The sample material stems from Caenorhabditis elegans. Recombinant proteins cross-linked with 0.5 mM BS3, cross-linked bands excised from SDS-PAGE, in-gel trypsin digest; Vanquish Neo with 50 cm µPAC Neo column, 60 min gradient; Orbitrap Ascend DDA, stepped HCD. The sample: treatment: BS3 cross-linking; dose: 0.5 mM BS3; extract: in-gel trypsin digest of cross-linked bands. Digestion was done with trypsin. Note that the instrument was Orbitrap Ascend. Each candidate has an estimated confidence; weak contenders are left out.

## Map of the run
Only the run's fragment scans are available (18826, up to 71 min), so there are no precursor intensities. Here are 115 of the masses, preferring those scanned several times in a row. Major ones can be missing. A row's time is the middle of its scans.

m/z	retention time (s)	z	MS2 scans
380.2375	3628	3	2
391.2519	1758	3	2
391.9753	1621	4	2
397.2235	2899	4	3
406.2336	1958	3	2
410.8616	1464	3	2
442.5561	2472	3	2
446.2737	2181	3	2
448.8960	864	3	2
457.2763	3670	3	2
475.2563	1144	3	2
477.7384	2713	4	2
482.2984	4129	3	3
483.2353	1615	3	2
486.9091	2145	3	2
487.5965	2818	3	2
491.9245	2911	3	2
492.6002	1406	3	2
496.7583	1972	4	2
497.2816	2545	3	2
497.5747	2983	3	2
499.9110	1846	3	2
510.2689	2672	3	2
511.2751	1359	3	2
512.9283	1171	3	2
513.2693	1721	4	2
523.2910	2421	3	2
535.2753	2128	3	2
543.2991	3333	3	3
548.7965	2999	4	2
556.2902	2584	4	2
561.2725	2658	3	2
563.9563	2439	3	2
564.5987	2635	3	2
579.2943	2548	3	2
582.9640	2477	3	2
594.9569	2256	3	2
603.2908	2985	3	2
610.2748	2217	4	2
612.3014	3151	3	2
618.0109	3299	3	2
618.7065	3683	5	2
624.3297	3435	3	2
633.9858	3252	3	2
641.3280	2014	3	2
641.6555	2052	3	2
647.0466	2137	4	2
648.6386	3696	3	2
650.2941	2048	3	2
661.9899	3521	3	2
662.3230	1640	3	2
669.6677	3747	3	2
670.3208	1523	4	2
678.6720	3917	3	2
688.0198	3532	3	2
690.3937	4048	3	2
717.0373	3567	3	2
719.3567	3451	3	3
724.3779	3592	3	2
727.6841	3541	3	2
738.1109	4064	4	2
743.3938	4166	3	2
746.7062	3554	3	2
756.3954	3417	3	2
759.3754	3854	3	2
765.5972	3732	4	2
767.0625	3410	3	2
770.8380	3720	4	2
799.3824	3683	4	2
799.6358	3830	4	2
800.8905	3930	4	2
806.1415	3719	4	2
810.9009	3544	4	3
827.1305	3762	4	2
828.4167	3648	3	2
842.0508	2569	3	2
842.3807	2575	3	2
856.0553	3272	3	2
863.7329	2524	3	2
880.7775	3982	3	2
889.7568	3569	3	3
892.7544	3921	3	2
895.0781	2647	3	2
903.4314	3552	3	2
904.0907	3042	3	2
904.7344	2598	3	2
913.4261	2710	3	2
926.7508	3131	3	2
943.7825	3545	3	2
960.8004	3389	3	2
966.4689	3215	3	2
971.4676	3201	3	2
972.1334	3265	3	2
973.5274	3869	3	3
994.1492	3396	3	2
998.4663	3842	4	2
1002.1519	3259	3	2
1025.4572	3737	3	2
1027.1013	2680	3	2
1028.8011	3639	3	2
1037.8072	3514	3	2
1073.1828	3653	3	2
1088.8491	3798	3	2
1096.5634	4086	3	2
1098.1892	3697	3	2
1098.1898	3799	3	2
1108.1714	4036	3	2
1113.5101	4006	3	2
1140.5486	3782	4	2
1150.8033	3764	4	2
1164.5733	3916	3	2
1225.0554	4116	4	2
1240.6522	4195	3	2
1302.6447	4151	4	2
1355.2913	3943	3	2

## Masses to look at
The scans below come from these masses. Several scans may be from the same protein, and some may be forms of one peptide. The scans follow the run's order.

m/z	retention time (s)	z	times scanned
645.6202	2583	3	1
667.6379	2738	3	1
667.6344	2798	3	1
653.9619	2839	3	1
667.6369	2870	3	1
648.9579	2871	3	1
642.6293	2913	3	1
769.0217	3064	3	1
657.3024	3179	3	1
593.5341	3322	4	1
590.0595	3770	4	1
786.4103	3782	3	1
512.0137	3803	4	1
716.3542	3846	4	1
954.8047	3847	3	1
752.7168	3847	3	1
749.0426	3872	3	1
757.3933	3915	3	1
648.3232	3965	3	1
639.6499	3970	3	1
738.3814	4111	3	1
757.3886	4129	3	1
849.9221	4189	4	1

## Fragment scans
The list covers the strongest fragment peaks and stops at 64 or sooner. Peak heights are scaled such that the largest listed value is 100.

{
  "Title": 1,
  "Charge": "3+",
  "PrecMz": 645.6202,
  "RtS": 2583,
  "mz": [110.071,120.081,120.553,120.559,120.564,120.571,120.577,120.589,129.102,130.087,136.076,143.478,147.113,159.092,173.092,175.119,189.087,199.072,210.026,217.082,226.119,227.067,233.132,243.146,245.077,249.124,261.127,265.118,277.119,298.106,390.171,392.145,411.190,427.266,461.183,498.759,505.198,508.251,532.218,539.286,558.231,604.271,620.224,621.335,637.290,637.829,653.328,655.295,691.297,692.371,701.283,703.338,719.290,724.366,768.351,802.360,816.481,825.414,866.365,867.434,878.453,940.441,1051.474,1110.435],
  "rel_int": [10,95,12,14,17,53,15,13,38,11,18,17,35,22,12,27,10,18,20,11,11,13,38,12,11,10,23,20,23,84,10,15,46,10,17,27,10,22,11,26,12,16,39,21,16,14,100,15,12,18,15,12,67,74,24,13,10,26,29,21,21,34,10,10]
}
Proposed peptide: M(ox)LEDDVFEDTANKIC(triox)K
Match confidence: high
Protein: Chromosome condensation protein dpy-27 (dpy-27, P48996)
Assignments:
mz,ion
147.113,y1
298.106,y2
411.190,y3
539.286,y4
653.328,y5
724.366,y6
825.414,y7
940.441,y8
261.127,b2
390.171,b3
505.198,b4
620.224,b5
719.290,b6
866.365,b7
1110.435,b9
129.102,y1-H2O
130.087,y1-NH3
1051.474,y9-H2O
655.295,b6-CH4SO
701.283,b6-H2O
802.360,b7-CH4SO
233.132,a2
691.297,a6
173.092,int TA
189.087,int DT-CO
199.072,int DT-H2O
217.082,int DT
227.067,int ED-H2O
243.146,int NK
245.077,int ED
249.124,int FE-CO
277.119,int FE
392.145,int FED
427.266,int ANKI
120.081,Imm-F

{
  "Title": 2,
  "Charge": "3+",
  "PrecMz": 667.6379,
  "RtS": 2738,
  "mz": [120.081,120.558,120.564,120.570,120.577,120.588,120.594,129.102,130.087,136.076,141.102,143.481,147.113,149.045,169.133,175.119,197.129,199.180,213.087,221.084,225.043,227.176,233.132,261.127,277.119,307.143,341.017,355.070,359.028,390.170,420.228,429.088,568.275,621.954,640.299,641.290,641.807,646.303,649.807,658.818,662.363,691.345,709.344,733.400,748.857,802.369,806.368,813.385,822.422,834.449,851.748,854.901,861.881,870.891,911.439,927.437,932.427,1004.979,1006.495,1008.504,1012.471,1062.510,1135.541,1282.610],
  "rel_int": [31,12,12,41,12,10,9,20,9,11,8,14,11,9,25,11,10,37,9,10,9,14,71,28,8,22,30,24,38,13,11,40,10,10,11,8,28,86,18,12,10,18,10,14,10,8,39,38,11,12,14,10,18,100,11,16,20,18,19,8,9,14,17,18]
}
Relative to scan 1, the neutral mass is about 66.05 Da heavier. Recurring here: scan 1's b2, b3 and y1. Shifted by that mass: scan 1's y8 to 1006.495.
Proposed peptide: M(ox)LEDDVFED(cam)TANKIC(cam)K
Match confidence: high
Protein: Chromosome condensation protein dpy-27 (dpy-27, P48996)
Assignments:
mz,ion
147.113,y1
307.143,y2
420.228,y3
662.363,y5
733.400,y6
834.449,y7
1006.495,y8
1135.541,y9
568.275,y9(2+)
1282.610,y10
641.807,y10(2+)
691.345,y11(2+)
748.857,y12(2+)
806.368,y13(2+)
870.891,y14(2+)
927.437,y15(2+)
261.127,b2
390.170,b3
129.102,y1-H2O
130.087,y1-NH3
861.881,y14-H2O(2+)
197.129,b2-CH4SO
233.132,a2
646.303,prec-CH4SO(3+)
277.119,int FE
120.081,Imm-F

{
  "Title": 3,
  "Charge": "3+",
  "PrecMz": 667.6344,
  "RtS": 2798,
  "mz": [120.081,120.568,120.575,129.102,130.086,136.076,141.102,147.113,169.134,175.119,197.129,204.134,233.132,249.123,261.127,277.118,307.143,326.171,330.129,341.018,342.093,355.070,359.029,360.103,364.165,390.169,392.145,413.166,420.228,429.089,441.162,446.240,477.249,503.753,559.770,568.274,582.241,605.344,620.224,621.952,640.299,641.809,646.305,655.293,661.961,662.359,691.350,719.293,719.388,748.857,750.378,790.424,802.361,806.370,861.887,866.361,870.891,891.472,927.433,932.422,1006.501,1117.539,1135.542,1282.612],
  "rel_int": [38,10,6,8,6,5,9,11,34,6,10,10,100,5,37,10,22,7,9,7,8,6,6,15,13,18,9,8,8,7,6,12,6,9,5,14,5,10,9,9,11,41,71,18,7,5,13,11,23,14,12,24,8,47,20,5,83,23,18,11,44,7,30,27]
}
The same precursor as scan 2. A modification may sit on another residue here, which would move the fragments between the two sites. The peaks in common include that scan's y9(2+), y10, y10(2+), y11(2+), y12(2+), y13(2+), y14(2+) and y15(2+).
Proposed peptide: M(ox)LEDDVFEDTANK(cam)IC(cam)K
Match confidence: moderate
Protein: Chromosome condensation protein dpy-27 (dpy-27, P48996), if the peptide is right
Assignments:
mz,ion
147.113,y1
307.143,y2
420.228,y3
605.344,y4
719.388,y5
790.424,y6
891.472,y7
446.240,y7(2+)
1006.501,y8
503.753,y8(2+)
1135.542,y9
568.274,y9(2+)
1282.612,y10
641.809,y10(2+)
691.350,y11(2+)
748.857,y12(2+)
806.370,y13(2+)
870.891,y14(2+)
927.433,y15(2+)
261.127,b2
390.169,b3
620.224,b5
719.293,b6
866.361,b7
129.102,y1-H2O
130.086,y1-NH3
1117.539,y9-H2O
861.887,y14-H2O(2+)
197.129,b2-CH4SO
326.171,b3-CH4SO
655.293,b6-CH4SO
802.361,b7-CH4SO
233.132,a2
646.305,prec-CH4SO(3+)
661.961,prec-NH3(3+)
249.123,int FE-CO
277.118,int FE
330.129,int DDV
342.093,int EDD-H2O
360.103,int EDD
392.145,int FED
120.081,Imm-F

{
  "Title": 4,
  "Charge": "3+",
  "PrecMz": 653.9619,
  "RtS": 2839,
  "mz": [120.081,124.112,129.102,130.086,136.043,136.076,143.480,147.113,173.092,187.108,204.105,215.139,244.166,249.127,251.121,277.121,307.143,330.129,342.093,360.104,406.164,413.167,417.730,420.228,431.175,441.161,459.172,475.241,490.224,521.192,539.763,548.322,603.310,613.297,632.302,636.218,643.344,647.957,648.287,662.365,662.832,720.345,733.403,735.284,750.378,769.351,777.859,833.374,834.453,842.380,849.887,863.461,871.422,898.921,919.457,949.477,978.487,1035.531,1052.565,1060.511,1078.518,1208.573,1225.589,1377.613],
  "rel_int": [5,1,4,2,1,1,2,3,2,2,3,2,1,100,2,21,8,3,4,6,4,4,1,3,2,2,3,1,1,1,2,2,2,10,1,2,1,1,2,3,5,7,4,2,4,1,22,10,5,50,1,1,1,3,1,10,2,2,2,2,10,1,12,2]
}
Against scan 2, the neutral mass is about 41.03 Da lighter. The peaks in common include that scan's y1, y2, y3, y5, y6 and y7.
Proposed peptide: M(diox)LEDDVFEDTANKIC(cam)K
Match confidence: high
Protein: Chromosome condensation protein dpy-27 (dpy-27, P48996)
Assignments:
mz,ion
147.113,y1
307.143,y2
420.228,y3
548.322,y4
662.365,y5
733.403,y6
834.453,y7
417.730,y7(2+)
949.477,y8
475.241,y8(2+)
1078.518,y9
539.763,y9(2+)
1225.589,y10
613.297,y10(2+)
662.832,y11(2+)
720.345,y12(2+)
777.859,y13(2+)
842.380,y14(2+)
898.921,y15(2+)
277.121,b2
406.164,b3
521.192,b4
636.218,b5
735.284,b6
129.102,y1-H2O
130.086,y1-NH3
1060.511,y9-H2O
1208.573,y10-NH3
769.351,y13-NH3(2+)
833.374,y14-H2O(2+)
136.043,a1
249.127,a2
647.957,prec-H2O(3+)
648.287,prec-NH3(3+)
173.092,int TA
330.129,int DDV
342.093,int EDD-H2O
360.104,int EDD
459.172,int EDDV
120.081,Imm-F

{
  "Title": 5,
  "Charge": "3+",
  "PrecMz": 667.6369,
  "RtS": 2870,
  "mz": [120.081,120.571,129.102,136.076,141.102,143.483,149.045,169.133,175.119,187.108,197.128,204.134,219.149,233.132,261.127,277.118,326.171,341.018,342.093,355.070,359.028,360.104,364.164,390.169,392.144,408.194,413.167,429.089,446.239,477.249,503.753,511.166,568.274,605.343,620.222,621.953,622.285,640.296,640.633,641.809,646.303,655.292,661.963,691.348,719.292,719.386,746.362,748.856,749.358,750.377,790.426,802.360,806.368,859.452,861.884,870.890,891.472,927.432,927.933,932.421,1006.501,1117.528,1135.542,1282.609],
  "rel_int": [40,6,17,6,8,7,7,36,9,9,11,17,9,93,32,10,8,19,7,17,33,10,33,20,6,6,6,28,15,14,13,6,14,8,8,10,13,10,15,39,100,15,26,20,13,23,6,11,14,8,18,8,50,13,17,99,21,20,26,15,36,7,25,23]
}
Proposed peptide: unassigned

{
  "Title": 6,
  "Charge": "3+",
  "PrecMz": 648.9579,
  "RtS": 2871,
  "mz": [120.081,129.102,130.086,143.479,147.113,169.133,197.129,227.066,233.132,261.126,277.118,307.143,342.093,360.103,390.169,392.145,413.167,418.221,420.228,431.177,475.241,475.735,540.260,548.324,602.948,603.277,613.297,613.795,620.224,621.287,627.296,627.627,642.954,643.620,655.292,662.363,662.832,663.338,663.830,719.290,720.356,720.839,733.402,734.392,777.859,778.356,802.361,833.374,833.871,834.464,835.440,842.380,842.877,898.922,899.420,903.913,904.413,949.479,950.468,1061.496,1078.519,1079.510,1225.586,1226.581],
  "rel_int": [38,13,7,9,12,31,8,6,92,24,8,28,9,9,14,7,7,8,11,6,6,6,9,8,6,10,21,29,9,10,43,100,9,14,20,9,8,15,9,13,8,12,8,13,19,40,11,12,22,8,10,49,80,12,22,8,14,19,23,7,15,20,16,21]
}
Relative to scan 2, this peptide measures about 56.04 Da lighter. Recurring here: that scan's b2, b3, y1, y2 and y3. Shifted by that mass, divided by the ion's charge: scan 2's y8 to 950.468, y9 to 1079.510, y9(2+) to 540.260, y10 to 1226.581, y10(2+) to 613.795.
Proposed peptide: M(ox)LEDDVFEDTAN(deam)KIC(cam)K
Match confidence: moderate
Protein: Chromosome condensation protein dpy-27 (dpy-27, P48996), if the peptide is right
Assignments:
mz,ion
147.113,y1
307.143,y2
420.228,y3
548.324,y4
663.338,y5
734.392,y6
835.440,y7
418.221,y7(2+)
950.468,y8
475.735,y8(2+)
1079.510,y9
540.260,y9(2+)
1226.581,y10
613.795,y10(2+)
720.839,y12(2+)
778.356,y13(2+)
842.877,y14(2+)
899.420,y15(2+)
261.126,b2
390.169,b3
620.224,b5
719.290,b6
129.102,y1-H2O
130.086,y1-NH3
1061.496,y9-H2O
833.871,y14-H2O(2+)
197.129,b2-CH4SO
655.292,b6-CH4SO
802.361,b7-CH4SO
233.132,a2
627.627,prec-CH4SO(3+)
642.954,prec-H2O(3+)
277.118,int FE
342.093,int EDD-H2O
360.103,int EDD
392.145,int FED
120.081,Imm-F

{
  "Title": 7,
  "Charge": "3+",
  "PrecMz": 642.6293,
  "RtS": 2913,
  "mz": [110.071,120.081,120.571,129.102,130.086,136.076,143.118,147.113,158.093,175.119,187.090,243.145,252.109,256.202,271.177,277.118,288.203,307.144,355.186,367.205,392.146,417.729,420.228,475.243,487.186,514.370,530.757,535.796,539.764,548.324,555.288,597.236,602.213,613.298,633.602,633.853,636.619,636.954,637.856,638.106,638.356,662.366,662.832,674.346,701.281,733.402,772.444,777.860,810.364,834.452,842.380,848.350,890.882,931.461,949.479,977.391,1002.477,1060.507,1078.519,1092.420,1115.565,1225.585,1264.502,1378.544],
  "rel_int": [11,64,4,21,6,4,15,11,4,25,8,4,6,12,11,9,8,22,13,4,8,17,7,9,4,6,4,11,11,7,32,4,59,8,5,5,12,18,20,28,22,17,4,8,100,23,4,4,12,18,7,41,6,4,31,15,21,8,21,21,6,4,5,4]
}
Relative to scan 2, this peptide measures about 75.03 Da lighter. The peaks in common include scan 2's y1, y2, y3, y5, y6 and y7.
Proposed peptide: M(ox)LE(-h2o)DDVFEDTANKIC(cam)K
Match confidence: low
Other candidates: M(ox)LED(-h2o)DVFEDTANKIC(cam)K - very low
Too few site-determining ions to place the modification firmly.
Protein: Chromosome condensation protein dpy-27 (dpy-27, P48996), if the peptide is right
Assignments under the best match:
mz,ion
147.113,y1
307.144,y2
420.228,y3
548.324,y4
662.366,y5
733.402,y6
367.205,y6(2+)
834.452,y7
417.729,y7(2+)
949.479,y8
475.243,y8(2+)
1078.519,y9
539.764,y9(2+)
1225.585,y10
613.298,y10(2+)
662.832,y11(2+)
777.860,y13(2+)
487.186,b4
602.213,b5
701.281,b6
848.350,b7
977.391,b8
1092.420,b9
1264.502,b11
1378.544,b12
810.364,b14(2+)
129.102,y1-H2O
130.086,y1-NH3
931.461,y8-H2O
1060.507,y9-H2O
530.757,y9-H2O(2+)
636.619,prec-H2O(3+)
636.954,prec-NH3(3+)
243.145,int NK
277.118,int FE
392.146,int FED
120.081,Imm-F

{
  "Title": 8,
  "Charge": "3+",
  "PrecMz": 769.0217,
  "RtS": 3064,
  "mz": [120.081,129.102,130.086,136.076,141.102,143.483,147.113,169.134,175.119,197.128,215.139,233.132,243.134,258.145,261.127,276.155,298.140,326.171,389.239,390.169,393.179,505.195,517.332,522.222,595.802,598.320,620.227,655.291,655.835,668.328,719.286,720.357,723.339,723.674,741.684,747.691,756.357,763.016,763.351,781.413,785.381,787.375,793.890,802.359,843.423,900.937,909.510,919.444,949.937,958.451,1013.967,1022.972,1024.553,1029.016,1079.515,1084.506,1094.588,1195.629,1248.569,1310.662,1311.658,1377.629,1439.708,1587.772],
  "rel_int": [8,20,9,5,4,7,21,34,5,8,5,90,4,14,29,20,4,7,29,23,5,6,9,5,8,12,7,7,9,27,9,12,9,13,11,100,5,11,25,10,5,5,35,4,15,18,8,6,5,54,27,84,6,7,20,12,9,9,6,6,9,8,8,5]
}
Compared with scan 1, this peptide measures about 370.20 Da heavier. The peaks in common include scan 1's b2, b3, b4, b5, b6 and y1. Shifted by that mass: that scan's y3 to 781.413 (y6 here), y4 to 909.510 (y7 here), y6 to 1094.588 (y9 here), y7 to 1195.629 (y10 here), y8 to 1310.662 (y11 here).
Proposed peptide: M(ox)LEDDVFEDTANKIC(triox)KLEK
Match confidence: high
Protein: Chromosome condensation protein dpy-27 (dpy-27, P48996)
Assignments:
mz,ion
147.113,y1
276.155,y2
389.239,y3
517.332,y4
668.328,y5
781.413,y6
909.510,y7
1094.588,y9
1195.629,y10
598.320,y10(2+)
1310.662,y11
655.835,y11(2+)
1439.708,y12
720.357,y12(2+)
793.890,y13(2+)
843.423,y14(2+)
900.937,y15(2+)
958.451,y16(2+)
1022.972,y17(2+)
1079.515,y18(2+)
261.127,b2
390.169,b3
505.195,b4
620.227,b5
719.286,b6
129.102,y1-H2O
130.086,y1-NH3
258.145,y2-H2O
785.381,y13-NH3(2+)
949.937,y16-NH3(2+)
1013.967,y17-H2O(2+)
197.128,b2-CH4SO
326.171,b3-CH4SO
655.291,b6-CH4SO
802.359,b7-CH4SO
233.132,a2
747.691,prec-CH4SO(3+)
763.016,prec-H2O(3+)
763.351,prec-NH3(3+)
215.139,int LE-CO
243.134,int LE
393.179,int KIC(triox)
522.222,int C(triox)KLE
120.081,Imm-F
1311.658,y11+i

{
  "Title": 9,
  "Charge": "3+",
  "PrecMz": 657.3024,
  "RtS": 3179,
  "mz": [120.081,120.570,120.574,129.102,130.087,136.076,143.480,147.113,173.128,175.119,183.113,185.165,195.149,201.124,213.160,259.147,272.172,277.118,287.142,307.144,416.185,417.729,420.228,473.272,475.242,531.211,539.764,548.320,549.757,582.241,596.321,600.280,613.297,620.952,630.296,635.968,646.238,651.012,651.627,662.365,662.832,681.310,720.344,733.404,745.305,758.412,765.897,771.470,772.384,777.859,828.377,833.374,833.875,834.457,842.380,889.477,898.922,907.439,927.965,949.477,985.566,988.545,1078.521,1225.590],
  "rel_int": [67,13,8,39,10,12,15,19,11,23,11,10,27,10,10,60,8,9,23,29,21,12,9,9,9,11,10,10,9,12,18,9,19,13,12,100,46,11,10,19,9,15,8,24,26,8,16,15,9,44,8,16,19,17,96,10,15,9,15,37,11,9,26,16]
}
Against scan 2, this peptide measures about 31.01 Da lighter. Shared peaks include that scan's y1, y2, y3, y5, y6 and y7.
Proposed peptide: (+26)-M(ox)LEDDVFEDTANKIC(cam)K
Match confidence: high
Protein: Chromosome condensation protein dpy-27 (dpy-27, P48996)
Assignments:
mz,ion
147.113,y1
307.144,y2
420.228,y3
548.320,y4
662.365,y5
733.404,y6
834.457,y7
417.729,y7(2+)
949.477,y8
475.242,y8(2+)
1078.521,y9
539.764,y9(2+)
1225.590,y10
613.297,y10(2+)
662.832,y11(2+)
720.344,y12(2+)
777.859,y13(2+)
842.380,y14(2+)
898.922,y15(2+)
287.142,b2
416.185,b3
531.211,b4
646.238,b5
745.305,b6
129.102,y1-H2O
130.087,y1-NH3
833.374,y14-H2O(2+)
582.241,b5-CH4SO
681.310,b6-CH4SO
828.377,b7-CH4SO
259.147,a2
635.968,prec-CH4SO(3+)
651.627,prec-NH3(3+)
277.118,int FE
120.081,Imm-F
833.875,y14-H2O(2+)+i

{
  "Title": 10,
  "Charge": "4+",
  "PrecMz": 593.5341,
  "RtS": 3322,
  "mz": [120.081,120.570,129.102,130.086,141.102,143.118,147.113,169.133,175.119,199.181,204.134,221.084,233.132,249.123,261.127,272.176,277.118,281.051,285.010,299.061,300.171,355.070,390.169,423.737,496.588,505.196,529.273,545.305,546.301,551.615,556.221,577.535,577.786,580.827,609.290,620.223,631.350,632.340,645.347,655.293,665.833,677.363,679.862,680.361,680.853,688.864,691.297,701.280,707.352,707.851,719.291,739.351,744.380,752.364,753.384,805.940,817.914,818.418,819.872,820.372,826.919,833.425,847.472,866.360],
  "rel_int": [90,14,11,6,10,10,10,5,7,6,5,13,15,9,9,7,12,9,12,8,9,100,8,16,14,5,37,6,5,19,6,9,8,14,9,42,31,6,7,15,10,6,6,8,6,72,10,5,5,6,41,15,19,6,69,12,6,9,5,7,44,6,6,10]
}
Proposed peptide: M(ox)LEDDVFEDTANKIC(cam)K(cam)LEK
Match confidence: very low
Other candidates: M(ox)LEDDVFEDTANK(cam)IC(cam)KLEK - very low; M(ox)LEDDVFEDTANKIC(cam)KLE(cam)K - very low
Too few site-determining ions to place the modification firmly.
Protein: Chromosome condensation protein dpy-27 (dpy-27, P48996), if the peptide is right
Assignments under the best match:
mz,ion
147.113,y1
847.472,y6
545.305,y8(2+)
580.827,y9(2+)
631.350,y10(2+)
688.864,y11(2+)
753.384,y12(2+)
826.919,y13(2+)
551.615,y13(3+)
261.127,b2
390.169,b3
505.196,b4
620.223,b5
719.291,b6
866.360,b7
129.102,y1-H2O
130.086,y1-NH3
679.862,y11-H2O(2+)
744.380,y12-H2O(2+)
817.914,y13-H2O(2+)
556.221,b5-CH4SO
655.293,b6-CH4SO
701.280,b6-H2O
233.132,a2
691.297,a6
577.535,prec-CH4SO(4+)
249.123,int FE-CO
277.118,int FE
120.081,Imm-F
577.786,prec-CH4SO(4+)+i
680.361,y11-H2O(2+)+i
818.418,y13-H2O(2+)+i

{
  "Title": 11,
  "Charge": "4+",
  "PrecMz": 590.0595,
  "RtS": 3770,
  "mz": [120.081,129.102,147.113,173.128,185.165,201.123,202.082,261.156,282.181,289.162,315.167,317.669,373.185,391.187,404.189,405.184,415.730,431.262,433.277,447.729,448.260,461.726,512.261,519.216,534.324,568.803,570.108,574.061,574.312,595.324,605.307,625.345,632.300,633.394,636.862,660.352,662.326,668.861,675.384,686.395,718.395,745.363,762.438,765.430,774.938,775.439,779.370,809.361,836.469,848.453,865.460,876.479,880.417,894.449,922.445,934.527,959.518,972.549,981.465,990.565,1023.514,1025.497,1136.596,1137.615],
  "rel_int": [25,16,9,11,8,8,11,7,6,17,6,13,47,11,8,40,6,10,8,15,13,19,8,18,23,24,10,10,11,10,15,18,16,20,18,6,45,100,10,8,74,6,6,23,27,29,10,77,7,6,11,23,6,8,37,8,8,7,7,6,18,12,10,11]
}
Proposed peptide: GVRDYAM(ox)IVSLLM(ox)NEVTSAKK
Match confidence: very high
Protein: Chromosome condensation protein dpy-27 (dpy-27, P48996)
Assignments:
mz,ion
147.113,y1
433.277,y4
534.324,y5
633.394,y6
762.438,y7
876.479,y8
1023.514,y9
512.261,y9(2+)
1136.596,y10
568.803,y10(2+)
625.345,y11(2+)
668.861,y12(2+)
718.395,y13(2+)
774.938,y14(2+)
848.453,y15(2+)
662.326,b6
809.361,b7
405.184,b7(2+)
922.445,b8
461.726,b8(2+)
959.518,y9-CH4SO
636.862,y12-CH4SO(2+)
660.352,y12-NH3(2+)
686.395,y13-CH4SO(2+)
745.363,b7-CH4SO
129.102,a2
894.449,a8
574.061,prec-CH4SO(4+)
173.128,int SL-CO
201.123,int SL
574.312,prec-CH4SO(4+)+i
775.439,y14(2+)+i

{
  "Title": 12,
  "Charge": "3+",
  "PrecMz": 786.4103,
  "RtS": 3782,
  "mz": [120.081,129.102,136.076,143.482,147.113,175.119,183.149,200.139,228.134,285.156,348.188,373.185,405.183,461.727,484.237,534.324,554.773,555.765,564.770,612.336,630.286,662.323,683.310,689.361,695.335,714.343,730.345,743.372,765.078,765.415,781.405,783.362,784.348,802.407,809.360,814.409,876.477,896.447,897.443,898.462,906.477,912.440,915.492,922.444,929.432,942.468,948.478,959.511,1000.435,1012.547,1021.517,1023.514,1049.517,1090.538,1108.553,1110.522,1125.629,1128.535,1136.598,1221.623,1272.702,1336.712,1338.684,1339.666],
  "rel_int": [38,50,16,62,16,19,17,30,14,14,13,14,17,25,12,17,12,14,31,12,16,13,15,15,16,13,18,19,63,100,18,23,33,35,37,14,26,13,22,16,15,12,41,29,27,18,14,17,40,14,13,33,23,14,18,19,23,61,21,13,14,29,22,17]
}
The same neutral mass as scan 11, at another charge and at about the same time. Shared peaks include scan 11's b7(2+), b8, b8(2+), y1, y5, y8, y9 and y10.
Proposed peptide: GVRDYAM(ox)IVSLLM(ox)NEVTSAKK
Match confidence: very high
Protein: Chromosome condensation protein dpy-27 (dpy-27, P48996)
Assignments:
mz,ion
147.113,y1
534.324,y5
876.477,y8
1023.514,y9
1136.598,y10
1336.712,y12
662.323,b6
809.360,b7
405.183,b7(2+)
922.444,b8
461.727,b8(2+)
1021.517,b9
1108.553,b10
554.773,b10(2+)
1221.623,b11
959.511,y9-CH4SO
1090.538,b10-H2O
129.102,a2
765.078,prec-CH4SO(3+)
136.076,Imm-Y
765.415,prec-CH4SO(3+)+i

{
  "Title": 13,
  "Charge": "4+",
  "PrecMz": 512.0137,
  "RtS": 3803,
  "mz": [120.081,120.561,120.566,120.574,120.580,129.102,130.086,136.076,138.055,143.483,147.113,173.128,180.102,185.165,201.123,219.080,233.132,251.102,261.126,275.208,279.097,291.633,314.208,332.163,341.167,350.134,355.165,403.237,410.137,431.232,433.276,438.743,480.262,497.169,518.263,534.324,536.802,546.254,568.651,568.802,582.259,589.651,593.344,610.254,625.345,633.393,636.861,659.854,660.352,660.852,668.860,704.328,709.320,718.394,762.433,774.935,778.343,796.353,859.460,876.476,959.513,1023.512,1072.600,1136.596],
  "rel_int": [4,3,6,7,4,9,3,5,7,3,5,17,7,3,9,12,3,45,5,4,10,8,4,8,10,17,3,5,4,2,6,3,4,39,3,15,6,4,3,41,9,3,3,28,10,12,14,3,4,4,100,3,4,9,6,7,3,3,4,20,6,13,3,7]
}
Compared with scan 11, the neutral mass is about 312.18 Da lighter. Shared peaks include scan 11's y8, y9, y10, y10(2+), y11(2+), y12(2+), y13(2+) and y14(2+). Moved by the same mass: that scan's b6 to 350.134 (b3 here), b7 to 497.169 (b4 here), b8 to 610.254 (b5 here).
Proposed peptide: DYAM(ox)IVSLLM(ox)NEVTSAKK
Match confidence: very high
Protein: Chromosome condensation protein dpy-27 (dpy-27, P48996)
Assignments:
mz,ion
147.113,y1
275.208,y2
433.276,y4
534.324,y5
633.393,y6
762.433,y7
876.476,y8
438.743,y8(2+)
1023.512,y9
1136.596,y10
568.802,y10(2+)
625.345,y11(2+)
668.860,y12(2+)
718.394,y13(2+)
774.935,y14(2+)
589.651,y16(3+)
279.097,b2
350.134,b3
497.169,b4
610.254,b5
709.320,b6
796.353,b7
129.102,y1-H2O
130.086,y1-NH3
959.513,y9-CH4SO
1072.600,y10-CH4SO
536.802,y10-CH4SO(2+)
593.344,y11-CH4SO(2+)
636.861,y12-CH4SO(2+)
659.854,y12-H2O(2+)
660.352,y12-NH3(2+)
546.254,b5-CH4SO
778.343,b7-H2O
251.102,a2
582.259,a5
173.128,int SL-CO
201.123,int SL
219.080,int AM(ox)
233.132,int M(ox)I-CO
261.126,int M(ox)I
314.208,int SLL
332.163,int AM(ox)I
431.232,int AM(ox)IV
136.076,Imm-Y
660.852,y12-NH3(2+)+i

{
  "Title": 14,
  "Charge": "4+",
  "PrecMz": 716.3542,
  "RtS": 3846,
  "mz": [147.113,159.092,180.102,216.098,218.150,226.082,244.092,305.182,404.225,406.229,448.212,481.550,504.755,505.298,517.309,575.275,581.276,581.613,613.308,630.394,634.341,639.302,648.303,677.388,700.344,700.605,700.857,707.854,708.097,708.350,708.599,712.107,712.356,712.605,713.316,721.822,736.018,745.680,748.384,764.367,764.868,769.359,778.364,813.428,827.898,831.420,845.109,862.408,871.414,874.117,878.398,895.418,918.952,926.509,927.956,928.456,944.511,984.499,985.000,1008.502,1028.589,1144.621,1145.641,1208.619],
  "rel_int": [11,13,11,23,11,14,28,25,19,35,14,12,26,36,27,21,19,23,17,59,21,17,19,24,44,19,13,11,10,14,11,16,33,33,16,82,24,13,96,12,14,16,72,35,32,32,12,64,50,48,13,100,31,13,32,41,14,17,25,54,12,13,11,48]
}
Proposed peptide: EFDNKGVRDYAM(ox)IVSLLM(ox)NEVTSAK
Match confidence: very high
Protein: Chromosome condensation protein dpy-27 (dpy-27, P48996)
Assignments:
mz,ion
147.113,y1
218.150,y2
305.182,y3
406.229,y4
505.298,y5
634.341,y6
748.384,y7
895.418,y8
448.212,y8(2+)
1008.502,y9
504.755,y9(2+)
1208.619,y11
648.303,b11(2+)
721.822,b12(2+)
481.550,b12(3+)
778.364,b13(2+)
827.898,b14(2+)
871.414,b15(2+)
581.276,b15(3+)
927.956,b16(2+)
984.499,b17(2+)
831.420,y8-CH4SO
878.398,y8-NH3
944.511,y9-CH4SO
1144.621,y11-CH4SO
928.456,b8-H2O
639.302,b11-H2O(2+)
769.359,b13-H2O(2+)
862.408,b15-H2O(2+)
918.952,b16-H2O(2+)
216.098,int NE-CO
226.082,int NE-H2O
244.092,int NE
581.613,b15(3+)+i
985.000,b17(2+)+i

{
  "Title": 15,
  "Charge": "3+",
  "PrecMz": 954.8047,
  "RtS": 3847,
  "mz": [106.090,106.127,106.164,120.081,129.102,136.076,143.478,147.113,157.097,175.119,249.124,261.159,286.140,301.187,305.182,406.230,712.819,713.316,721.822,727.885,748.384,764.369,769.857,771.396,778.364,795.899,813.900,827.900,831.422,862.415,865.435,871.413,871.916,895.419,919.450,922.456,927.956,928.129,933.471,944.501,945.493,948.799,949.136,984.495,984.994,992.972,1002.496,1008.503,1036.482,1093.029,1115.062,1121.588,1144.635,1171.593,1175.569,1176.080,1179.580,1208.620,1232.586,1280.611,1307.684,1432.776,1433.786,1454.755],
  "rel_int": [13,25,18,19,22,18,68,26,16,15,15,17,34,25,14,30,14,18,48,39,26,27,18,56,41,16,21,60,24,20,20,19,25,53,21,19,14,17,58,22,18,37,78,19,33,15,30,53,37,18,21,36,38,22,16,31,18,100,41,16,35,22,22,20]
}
The same neutral mass as scan 14, in a different charge state and at about the same time. Recurring here: scan 14's b17(2+), y1, y3, y4, y7, y8, y9 and y11.
Proposed peptide: EFDNKGVRDYAM(ox)IVSLLM(ox)NEVTSAK
Match confidence: very high
Protein: Chromosome condensation protein dpy-27 (dpy-27, P48996)
Assignments:
mz,ion
147.113,y1
305.182,y3
406.230,y4
748.384,y7
895.419,y8
1008.503,y9
1121.588,y10
1208.620,y11
1307.684,y12
1115.062,y20(2+)
721.822,b12(2+)
778.364,b13(2+)
827.900,b14(2+)
871.413,b15(2+)
927.956,b16(2+)
984.495,b17(2+)
129.102,y1-H2O
831.422,y8-CH4SO
944.501,y9-CH4SO
712.819,b12-H2O(2+)
713.316,b12-NH3(2+)
769.857,b13-NH3(2+)
862.415,b15-H2O(2+)
919.450,b16-NH3(2+)
249.124,a2
933.471,prec-CH4SO(3+)
948.799,prec-H2O(3+)
949.136,prec-NH3(3+)
157.097,int GV
120.081,Imm-F
136.076,Imm-Y
871.916,b15(2+)+i
984.994,b17(2+)+i

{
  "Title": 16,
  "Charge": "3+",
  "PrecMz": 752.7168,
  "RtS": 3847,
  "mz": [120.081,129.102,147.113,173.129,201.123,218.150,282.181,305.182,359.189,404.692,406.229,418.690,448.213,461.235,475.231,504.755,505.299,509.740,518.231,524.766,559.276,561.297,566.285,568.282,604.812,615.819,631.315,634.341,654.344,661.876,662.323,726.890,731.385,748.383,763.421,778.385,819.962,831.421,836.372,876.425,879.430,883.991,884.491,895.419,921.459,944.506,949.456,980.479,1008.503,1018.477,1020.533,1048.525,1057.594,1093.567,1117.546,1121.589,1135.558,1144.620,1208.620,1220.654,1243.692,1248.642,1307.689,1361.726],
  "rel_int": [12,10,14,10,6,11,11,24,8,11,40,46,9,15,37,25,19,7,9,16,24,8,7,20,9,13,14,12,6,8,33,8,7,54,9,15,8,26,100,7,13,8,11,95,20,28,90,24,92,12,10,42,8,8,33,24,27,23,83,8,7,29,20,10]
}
Proposed peptide: no peptide assigned

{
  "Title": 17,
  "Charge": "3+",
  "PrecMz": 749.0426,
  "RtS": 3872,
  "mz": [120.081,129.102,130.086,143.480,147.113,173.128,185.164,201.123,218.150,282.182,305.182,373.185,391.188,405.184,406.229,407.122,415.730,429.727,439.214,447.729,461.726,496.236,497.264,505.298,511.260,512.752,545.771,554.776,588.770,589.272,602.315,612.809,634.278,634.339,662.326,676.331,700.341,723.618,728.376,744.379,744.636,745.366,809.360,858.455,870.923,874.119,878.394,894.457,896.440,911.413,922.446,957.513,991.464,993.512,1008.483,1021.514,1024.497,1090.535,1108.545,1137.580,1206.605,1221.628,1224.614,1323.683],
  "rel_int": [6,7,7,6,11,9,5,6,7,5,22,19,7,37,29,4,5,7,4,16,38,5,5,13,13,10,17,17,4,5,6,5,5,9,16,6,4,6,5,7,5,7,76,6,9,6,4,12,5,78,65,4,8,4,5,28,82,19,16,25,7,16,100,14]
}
Against scan 11, the neutral mass is about 112.10 Da lighter. Shared peaks include that scan's b6, b7, b7(2+), b8, b8(2+) and y1. Shifted by that mass, divided by the ion's charge: that scan's y9 to 911.413 (y8 here), y10 to 1024.497 (y9 here), y10(2+) to 512.752 (y9(2+) here), y12(2+) to 612.809 (y11(2+) here).
Proposed peptide: GVRDYAM(ox)IVSLLM(diox)NEVTSAK
Match confidence: high
Protein: Chromosome condensation protein dpy-27 (dpy-27, P48996)
Assignments:
mz,ion
147.113,y1
218.150,y2
305.182,y3
406.229,y4
505.298,y5
634.339,y6
911.413,y8
1024.497,y9
512.752,y9(2+)
1137.580,y10
1224.614,y11
612.809,y11(2+)
1323.683,y12
662.326,b6
809.360,b7
405.184,b7(2+)
922.446,b8
461.726,b8(2+)
1021.514,b9
511.260,b9(2+)
1108.545,b10
554.776,b10(2+)
1221.628,b11
870.923,b15(2+)
130.086,y1-NH3
201.123,y2-NH3
1206.605,y11-H2O
745.366,b7-CH4SO
957.513,b9-CH4SO
1090.535,b10-H2O
545.771,b10-H2O(2+)
602.315,b11-H2O(2+)
129.102,a2
993.512,a9
407.122,int M(diox)NE

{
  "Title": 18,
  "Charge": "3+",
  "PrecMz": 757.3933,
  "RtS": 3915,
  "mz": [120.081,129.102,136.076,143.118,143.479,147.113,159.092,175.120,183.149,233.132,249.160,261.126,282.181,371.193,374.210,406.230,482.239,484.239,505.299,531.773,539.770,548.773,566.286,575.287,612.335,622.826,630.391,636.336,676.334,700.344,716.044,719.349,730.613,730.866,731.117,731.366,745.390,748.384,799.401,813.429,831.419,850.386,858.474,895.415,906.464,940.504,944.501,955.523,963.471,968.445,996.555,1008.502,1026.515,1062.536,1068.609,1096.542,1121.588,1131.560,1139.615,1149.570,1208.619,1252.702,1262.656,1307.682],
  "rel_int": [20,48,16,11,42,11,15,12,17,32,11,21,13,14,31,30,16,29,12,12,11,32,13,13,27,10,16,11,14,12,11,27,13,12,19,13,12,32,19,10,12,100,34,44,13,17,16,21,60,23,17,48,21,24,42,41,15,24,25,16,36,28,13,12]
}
Proposed peptide: GVRD(cam)YAMIVSLLM(ox)NEVTSAK
Match confidence: very low
Protein: Chromosome condensation protein dpy-27 (dpy-27, P48996), if the peptide is right
Assignments:
mz,ion
147.113,y1
406.230,y4
505.299,y5
748.384,y7
895.415,y8
1008.502,y9
1121.588,y10
1208.619,y11
1307.682,y12
719.349,b6
850.386,b7
963.471,b8
482.239,b8(2+)
1062.536,b9
531.773,b9(2+)
1149.570,b10
575.287,b10(2+)
1262.656,b11
831.419,y8-CH4SO
944.501,y9-CH4SO
1131.560,b10-H2O
566.286,b10-H2O(2+)
622.826,b11-H2O(2+)
129.102,a2
233.132,int LM(ox)-CO
261.126,int LM(ox)
374.210,int LLM(ox)
136.076,Imm-Y

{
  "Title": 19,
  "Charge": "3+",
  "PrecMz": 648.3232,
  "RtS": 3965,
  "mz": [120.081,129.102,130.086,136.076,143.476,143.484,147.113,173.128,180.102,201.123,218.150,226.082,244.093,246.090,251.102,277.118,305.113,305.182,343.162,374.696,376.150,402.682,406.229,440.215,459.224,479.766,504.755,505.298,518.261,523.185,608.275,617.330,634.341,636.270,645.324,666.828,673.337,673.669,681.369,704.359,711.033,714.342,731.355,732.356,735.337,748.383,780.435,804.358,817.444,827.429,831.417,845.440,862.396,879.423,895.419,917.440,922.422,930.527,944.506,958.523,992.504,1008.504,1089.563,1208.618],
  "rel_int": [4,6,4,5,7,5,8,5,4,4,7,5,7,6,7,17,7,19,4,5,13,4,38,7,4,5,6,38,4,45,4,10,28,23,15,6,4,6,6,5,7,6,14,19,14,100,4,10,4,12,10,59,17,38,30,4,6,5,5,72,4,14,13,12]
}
Compared with scan 14, the neutral mass is about 919.44 Da lighter. Recurring here: that scan's y4, y5, y6, y7, y8, y9, y9(2+) and y11.
Proposed peptide: (ac)-DYAMIVSLLM(ox)NEVTSAK
Match confidence: moderate
Protein: Chromosome condensation protein dpy-27 (dpy-27, P48996), if the peptide is right
Assignments:
mz,ion
147.113,y1
218.150,y2
305.182,y3
406.229,y4
505.298,y5
634.341,y6
748.383,y7
374.696,y7(2+)
895.419,y8
1008.504,y9
504.755,y9(2+)
1208.618,y11
523.185,b4
636.270,b5
735.337,b6
129.102,y1-H2O
130.086,y1-NH3
201.123,y2-NH3
731.355,y7-NH3
831.417,y8-CH4SO
944.506,y9-CH4SO
804.358,b7-H2O
917.440,b8-H2O
608.275,a5
226.082,int NE-H2O
244.093,int NE
343.162,int NEV
136.076,Imm-Y

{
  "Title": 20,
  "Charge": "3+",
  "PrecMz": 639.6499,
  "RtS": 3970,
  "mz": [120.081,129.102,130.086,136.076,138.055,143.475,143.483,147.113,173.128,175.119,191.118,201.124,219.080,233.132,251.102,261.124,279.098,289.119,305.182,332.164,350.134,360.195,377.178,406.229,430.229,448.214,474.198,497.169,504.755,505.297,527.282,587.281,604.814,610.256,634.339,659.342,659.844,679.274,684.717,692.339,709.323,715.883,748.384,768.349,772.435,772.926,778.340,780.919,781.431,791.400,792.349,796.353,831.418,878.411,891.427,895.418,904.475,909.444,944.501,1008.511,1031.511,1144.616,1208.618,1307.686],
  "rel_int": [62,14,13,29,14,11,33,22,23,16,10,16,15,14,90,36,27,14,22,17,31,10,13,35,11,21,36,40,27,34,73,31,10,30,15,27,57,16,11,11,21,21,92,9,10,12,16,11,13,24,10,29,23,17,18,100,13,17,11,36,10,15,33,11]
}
Compared with scan 13, the neutral mass is about 128.10 Da lighter. The peaks in common include scan 13's b2, b3, b4, b5, b6, b7 and y1. Shifted by that mass: scan 13's y4 to 305.182 (y3 here), y5 to 406.229 (y4 here), y6 to 505.297 (y5 here), y7 to 634.339 (y6 here), y8 to 748.384 (y7 here).
Proposed peptide: DYAM(ox)IVSLLM(ox)NEVTSAK
Match confidence: very high
Protein: Chromosome condensation protein dpy-27 (dpy-27, P48996)
Assignments:
mz,ion
147.113,y1
305.182,y3
406.229,y4
505.297,y5
634.339,y6
748.384,y7
895.418,y8
448.214,y8(2+)
1008.511,y9
504.755,y9(2+)
1208.618,y11
604.814,y11(2+)
1307.686,y12
279.098,b2
350.134,b3
497.169,b4
610.256,b5
709.323,b6
796.353,b7
909.444,b8
129.102,y1-H2O
130.086,y1-NH3
201.124,y2-NH3
831.418,y8-CH4SO
944.501,y9-CH4SO
1144.616,y11-CH4SO
778.340,b7-H2O
891.427,b8-H2O
251.102,a2
219.080,int AM(ox)
332.164,int AM(ox)I
360.195,int M(ox)IV
136.076,Imm-Y

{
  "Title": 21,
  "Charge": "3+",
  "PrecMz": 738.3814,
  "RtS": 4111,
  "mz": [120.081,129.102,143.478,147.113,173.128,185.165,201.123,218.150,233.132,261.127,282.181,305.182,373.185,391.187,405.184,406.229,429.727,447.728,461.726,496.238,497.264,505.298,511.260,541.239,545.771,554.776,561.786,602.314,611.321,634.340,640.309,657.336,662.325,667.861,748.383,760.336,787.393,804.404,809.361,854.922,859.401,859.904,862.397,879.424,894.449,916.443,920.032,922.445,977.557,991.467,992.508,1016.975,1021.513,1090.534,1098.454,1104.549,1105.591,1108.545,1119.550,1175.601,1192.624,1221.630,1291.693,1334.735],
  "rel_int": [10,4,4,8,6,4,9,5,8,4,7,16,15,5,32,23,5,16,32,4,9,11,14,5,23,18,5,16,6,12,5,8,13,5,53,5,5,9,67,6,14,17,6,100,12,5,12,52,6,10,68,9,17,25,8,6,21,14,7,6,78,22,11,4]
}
Compared with scan 17, the neutral mass is about 31.98 Da lighter. Recurring here: that scan's b10(2+), b11, y1, y2, y3, y4, y5 and y6. Shifted by that mass, divided by the ion's charge: that scan's b15(2+) to 854.922, y8 to 879.424, y9 to 992.508, y10 to 1105.591, y11 to 1192.624.
Proposed peptide: GVRDYAM(ox)IVSLLMNEVTSAK
Match confidence: very high
Protein: Chromosome condensation protein dpy-27 (dpy-27, P48996)
Assignments:
mz,ion
147.113,y1
218.150,y2
305.182,y3
406.229,y4
505.298,y5
634.340,y6
748.383,y7
879.424,y8
992.508,y9
1105.591,y10
1192.624,y11
1291.693,y12
662.325,b6
809.361,b7
405.184,b7(2+)
922.445,b8
461.726,b8(2+)
1021.513,b9
511.260,b9(2+)
1108.545,b10
554.776,b10(2+)
1221.630,b11
611.321,b11(2+)
667.861,b12(2+)
854.922,b15(2+)
201.123,y2-NH3
862.397,y8-NH3
1175.601,y11-NH3
1090.534,b10-H2O
545.771,b10-H2O(2+)
602.314,b11-H2O(2+)
129.102,a2
894.449,a8
233.132,int M(ox)I-CO
261.127,int M(ox)I
Likely also present: QPNFAVFLSDIVVNAHVSGEC(cam)ETM(ox)LR, 4+, precursor 738.11. Ions: b6 657.336, b7 804.404, y9 1098.454, b10 1119.550

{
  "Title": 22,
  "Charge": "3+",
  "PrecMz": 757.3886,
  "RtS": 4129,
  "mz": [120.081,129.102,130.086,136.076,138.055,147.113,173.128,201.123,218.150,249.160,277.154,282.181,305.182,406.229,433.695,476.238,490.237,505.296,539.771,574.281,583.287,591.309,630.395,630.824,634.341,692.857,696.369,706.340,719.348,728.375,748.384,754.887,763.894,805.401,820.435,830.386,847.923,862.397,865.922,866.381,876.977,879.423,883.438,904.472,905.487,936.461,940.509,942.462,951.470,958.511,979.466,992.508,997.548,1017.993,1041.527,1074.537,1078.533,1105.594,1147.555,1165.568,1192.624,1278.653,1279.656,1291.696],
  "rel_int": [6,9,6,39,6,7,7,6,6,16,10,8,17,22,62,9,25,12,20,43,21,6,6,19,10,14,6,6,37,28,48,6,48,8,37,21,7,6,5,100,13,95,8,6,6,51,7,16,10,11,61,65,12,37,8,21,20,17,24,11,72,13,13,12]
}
Proposed peptide: GVRD(cam)YAM(ox)IVSLLMNEVTSAK
Match confidence: low
Other candidates: (cam)-GVRDYAM(ox)IVSLLMNEVTSAK - very low
Too few site-determining ions to place the modification firmly.
Protein: Chromosome condensation protein dpy-27 (dpy-27, P48996), if the peptide is right
Assignments under the best match:
mz,ion
147.113,y1
218.150,y2
305.182,y3
406.229,y4
505.296,y5
634.341,y6
748.384,y7
879.423,y8
992.508,y9
1105.594,y10
1192.624,y11
1291.696,y12
719.348,b6
866.381,b7
433.695,b7(2+)
979.466,b8
490.237,b8(2+)
1078.533,b9
539.771,b9(2+)
1165.568,b10
583.287,b10(2+)
1278.653,b11
696.369,b12(2+)
883.438,b15(2+)
130.086,y1-NH3
201.123,y2-NH3
862.397,y8-NH3
1147.555,b10-H2O
574.281,b10-H2O(2+)
630.824,b11-H2O(2+)
1017.993,b18-H2O(2+)
129.102,a2
951.470,a8
136.076,Imm-Y
1279.656,b11+i

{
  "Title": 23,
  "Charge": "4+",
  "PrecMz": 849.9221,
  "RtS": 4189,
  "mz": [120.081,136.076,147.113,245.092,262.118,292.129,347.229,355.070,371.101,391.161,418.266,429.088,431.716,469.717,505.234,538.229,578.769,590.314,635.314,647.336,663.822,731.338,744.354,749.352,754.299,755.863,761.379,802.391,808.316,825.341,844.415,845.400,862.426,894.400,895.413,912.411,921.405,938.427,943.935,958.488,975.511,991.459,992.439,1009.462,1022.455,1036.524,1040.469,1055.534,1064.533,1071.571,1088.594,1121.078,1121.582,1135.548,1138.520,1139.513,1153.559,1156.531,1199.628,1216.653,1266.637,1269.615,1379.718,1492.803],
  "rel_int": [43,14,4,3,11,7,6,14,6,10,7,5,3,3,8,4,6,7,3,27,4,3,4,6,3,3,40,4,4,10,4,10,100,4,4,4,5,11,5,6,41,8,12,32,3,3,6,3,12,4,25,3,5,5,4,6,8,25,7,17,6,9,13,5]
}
Proposed peptide: FNEFSEALAFLGTTTQM(ox)LYQLITNGGDASLK
Match confidence: very high
Protein: Chromosome condensation protein dpy-27 (dpy-27, P48996)
Assignments:
mz,ion
147.113,y1
347.229,y3
418.266,y4
590.314,y6
647.336,y7
761.379,y8
862.426,y9
431.716,y9(2+)
975.511,y10
1088.594,y11
1216.653,y12
1379.718,y13
1492.803,y14
1064.533,y20(2+)
1121.078,y21(2+)
262.118,b2
391.161,b3
538.229,b4
754.299,b6
825.341,b7
938.427,b8
1009.462,b9
1156.531,b10
1269.615,b11
744.354,y8-NH3
844.415,y9-H2O
845.400,y9-NH3
958.488,y10-NH3
1071.571,y11-NH3
1199.628,y12-NH3
1055.534,y20-H2O(2+)
245.092,b2-NH3
808.316,b7-NH3
921.405,b8-NH3
991.459,b9-H2O
992.439,b9-NH3
1138.520,b10-H2O
1139.513,b10-NH3
292.129,int YQ
120.081,Imm-F
136.076,Imm-Y
1121.582,y21(2+)+i

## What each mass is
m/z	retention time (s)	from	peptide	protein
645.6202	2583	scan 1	M(ox)LEDDVFEDTANKIC(triox)K	dpy-27
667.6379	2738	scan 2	M(ox)LEDDVFED(cam)TANKIC(cam)K	dpy-27
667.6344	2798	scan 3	M(ox)LEDDVFEDTANK(cam)IC(cam)K (uncertain)	dpy-27, if the peptide is right
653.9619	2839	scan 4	M(diox)LEDDVFEDTANKIC(cam)K	dpy-27
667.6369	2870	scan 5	unlabelled	-
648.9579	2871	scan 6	M(ox)LEDDVFEDTAN(deam)KIC(cam)K (uncertain)	dpy-27, if the peptide is right
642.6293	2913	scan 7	M(ox)LE(-h2o)DDVFEDTANKIC(cam)K (uncertain)	dpy-27, if the peptide is right
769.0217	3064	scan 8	M(ox)LEDDVFEDTANKIC(triox)KLEK	dpy-27
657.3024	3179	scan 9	(+26)-M(ox)LEDDVFEDTANKIC(cam)K	dpy-27
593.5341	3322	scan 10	M(ox)LEDDVFEDTANKIC(cam)K(cam)LEK (only a guess)	dpy-27, if the peptide is right
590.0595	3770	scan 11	GVRDYAM(ox)IVSLLM(ox)NEVTSAKK	dpy-27
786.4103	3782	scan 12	GVRDYAM(ox)IVSLLM(ox)NEVTSAKK	dpy-27
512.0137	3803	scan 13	DYAM(ox)IVSLLM(ox)NEVTSAKK	dpy-27
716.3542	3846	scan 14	EFDNKGVRDYAM(ox)IVSLLM(ox)NEVTSAK	dpy-27
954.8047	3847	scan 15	EFDNKGVRDYAM(ox)IVSLLM(ox)NEVTSAK	dpy-27
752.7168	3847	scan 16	unlabelled	-
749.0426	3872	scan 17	GVRDYAM(ox)IVSLLM(diox)NEVTSAK	dpy-27
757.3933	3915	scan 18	GVRD(cam)YAMIVSLLM(ox)NEVTSAK (only a guess)	dpy-27, if the peptide is right
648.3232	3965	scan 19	(ac)-DYAMIVSLLM(ox)NEVTSAK (uncertain)	dpy-27, if the peptide is right
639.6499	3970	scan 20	DYAM(ox)IVSLLM(ox)NEVTSAK	dpy-27
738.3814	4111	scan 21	GVRDYAM(ox)IVSLLMNEVTSAK	dpy-27
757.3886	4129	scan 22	GVRD(cam)YAM(ox)IVSLLMNEVTSAK (only a guess)	dpy-27, if the peptide is right
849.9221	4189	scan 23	FNEFSEALAFLGTTTQM(ox)LYQLITNGGDASLK	dpy-27

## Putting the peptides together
- Scans 1, 2, 4, 8, 9, 11, 12, 13, 14, 15, 17, 20, 21 and 23: 8 peptides of Chromosome condensation protein dpy-27 (dpy-27, P48996). These scans cover residues 1112-1130, 1138-1163 and 1183-1213 of its 1469 residues. Scans 3, 6, 7, 10, 18, 19 and 22 may belong here too.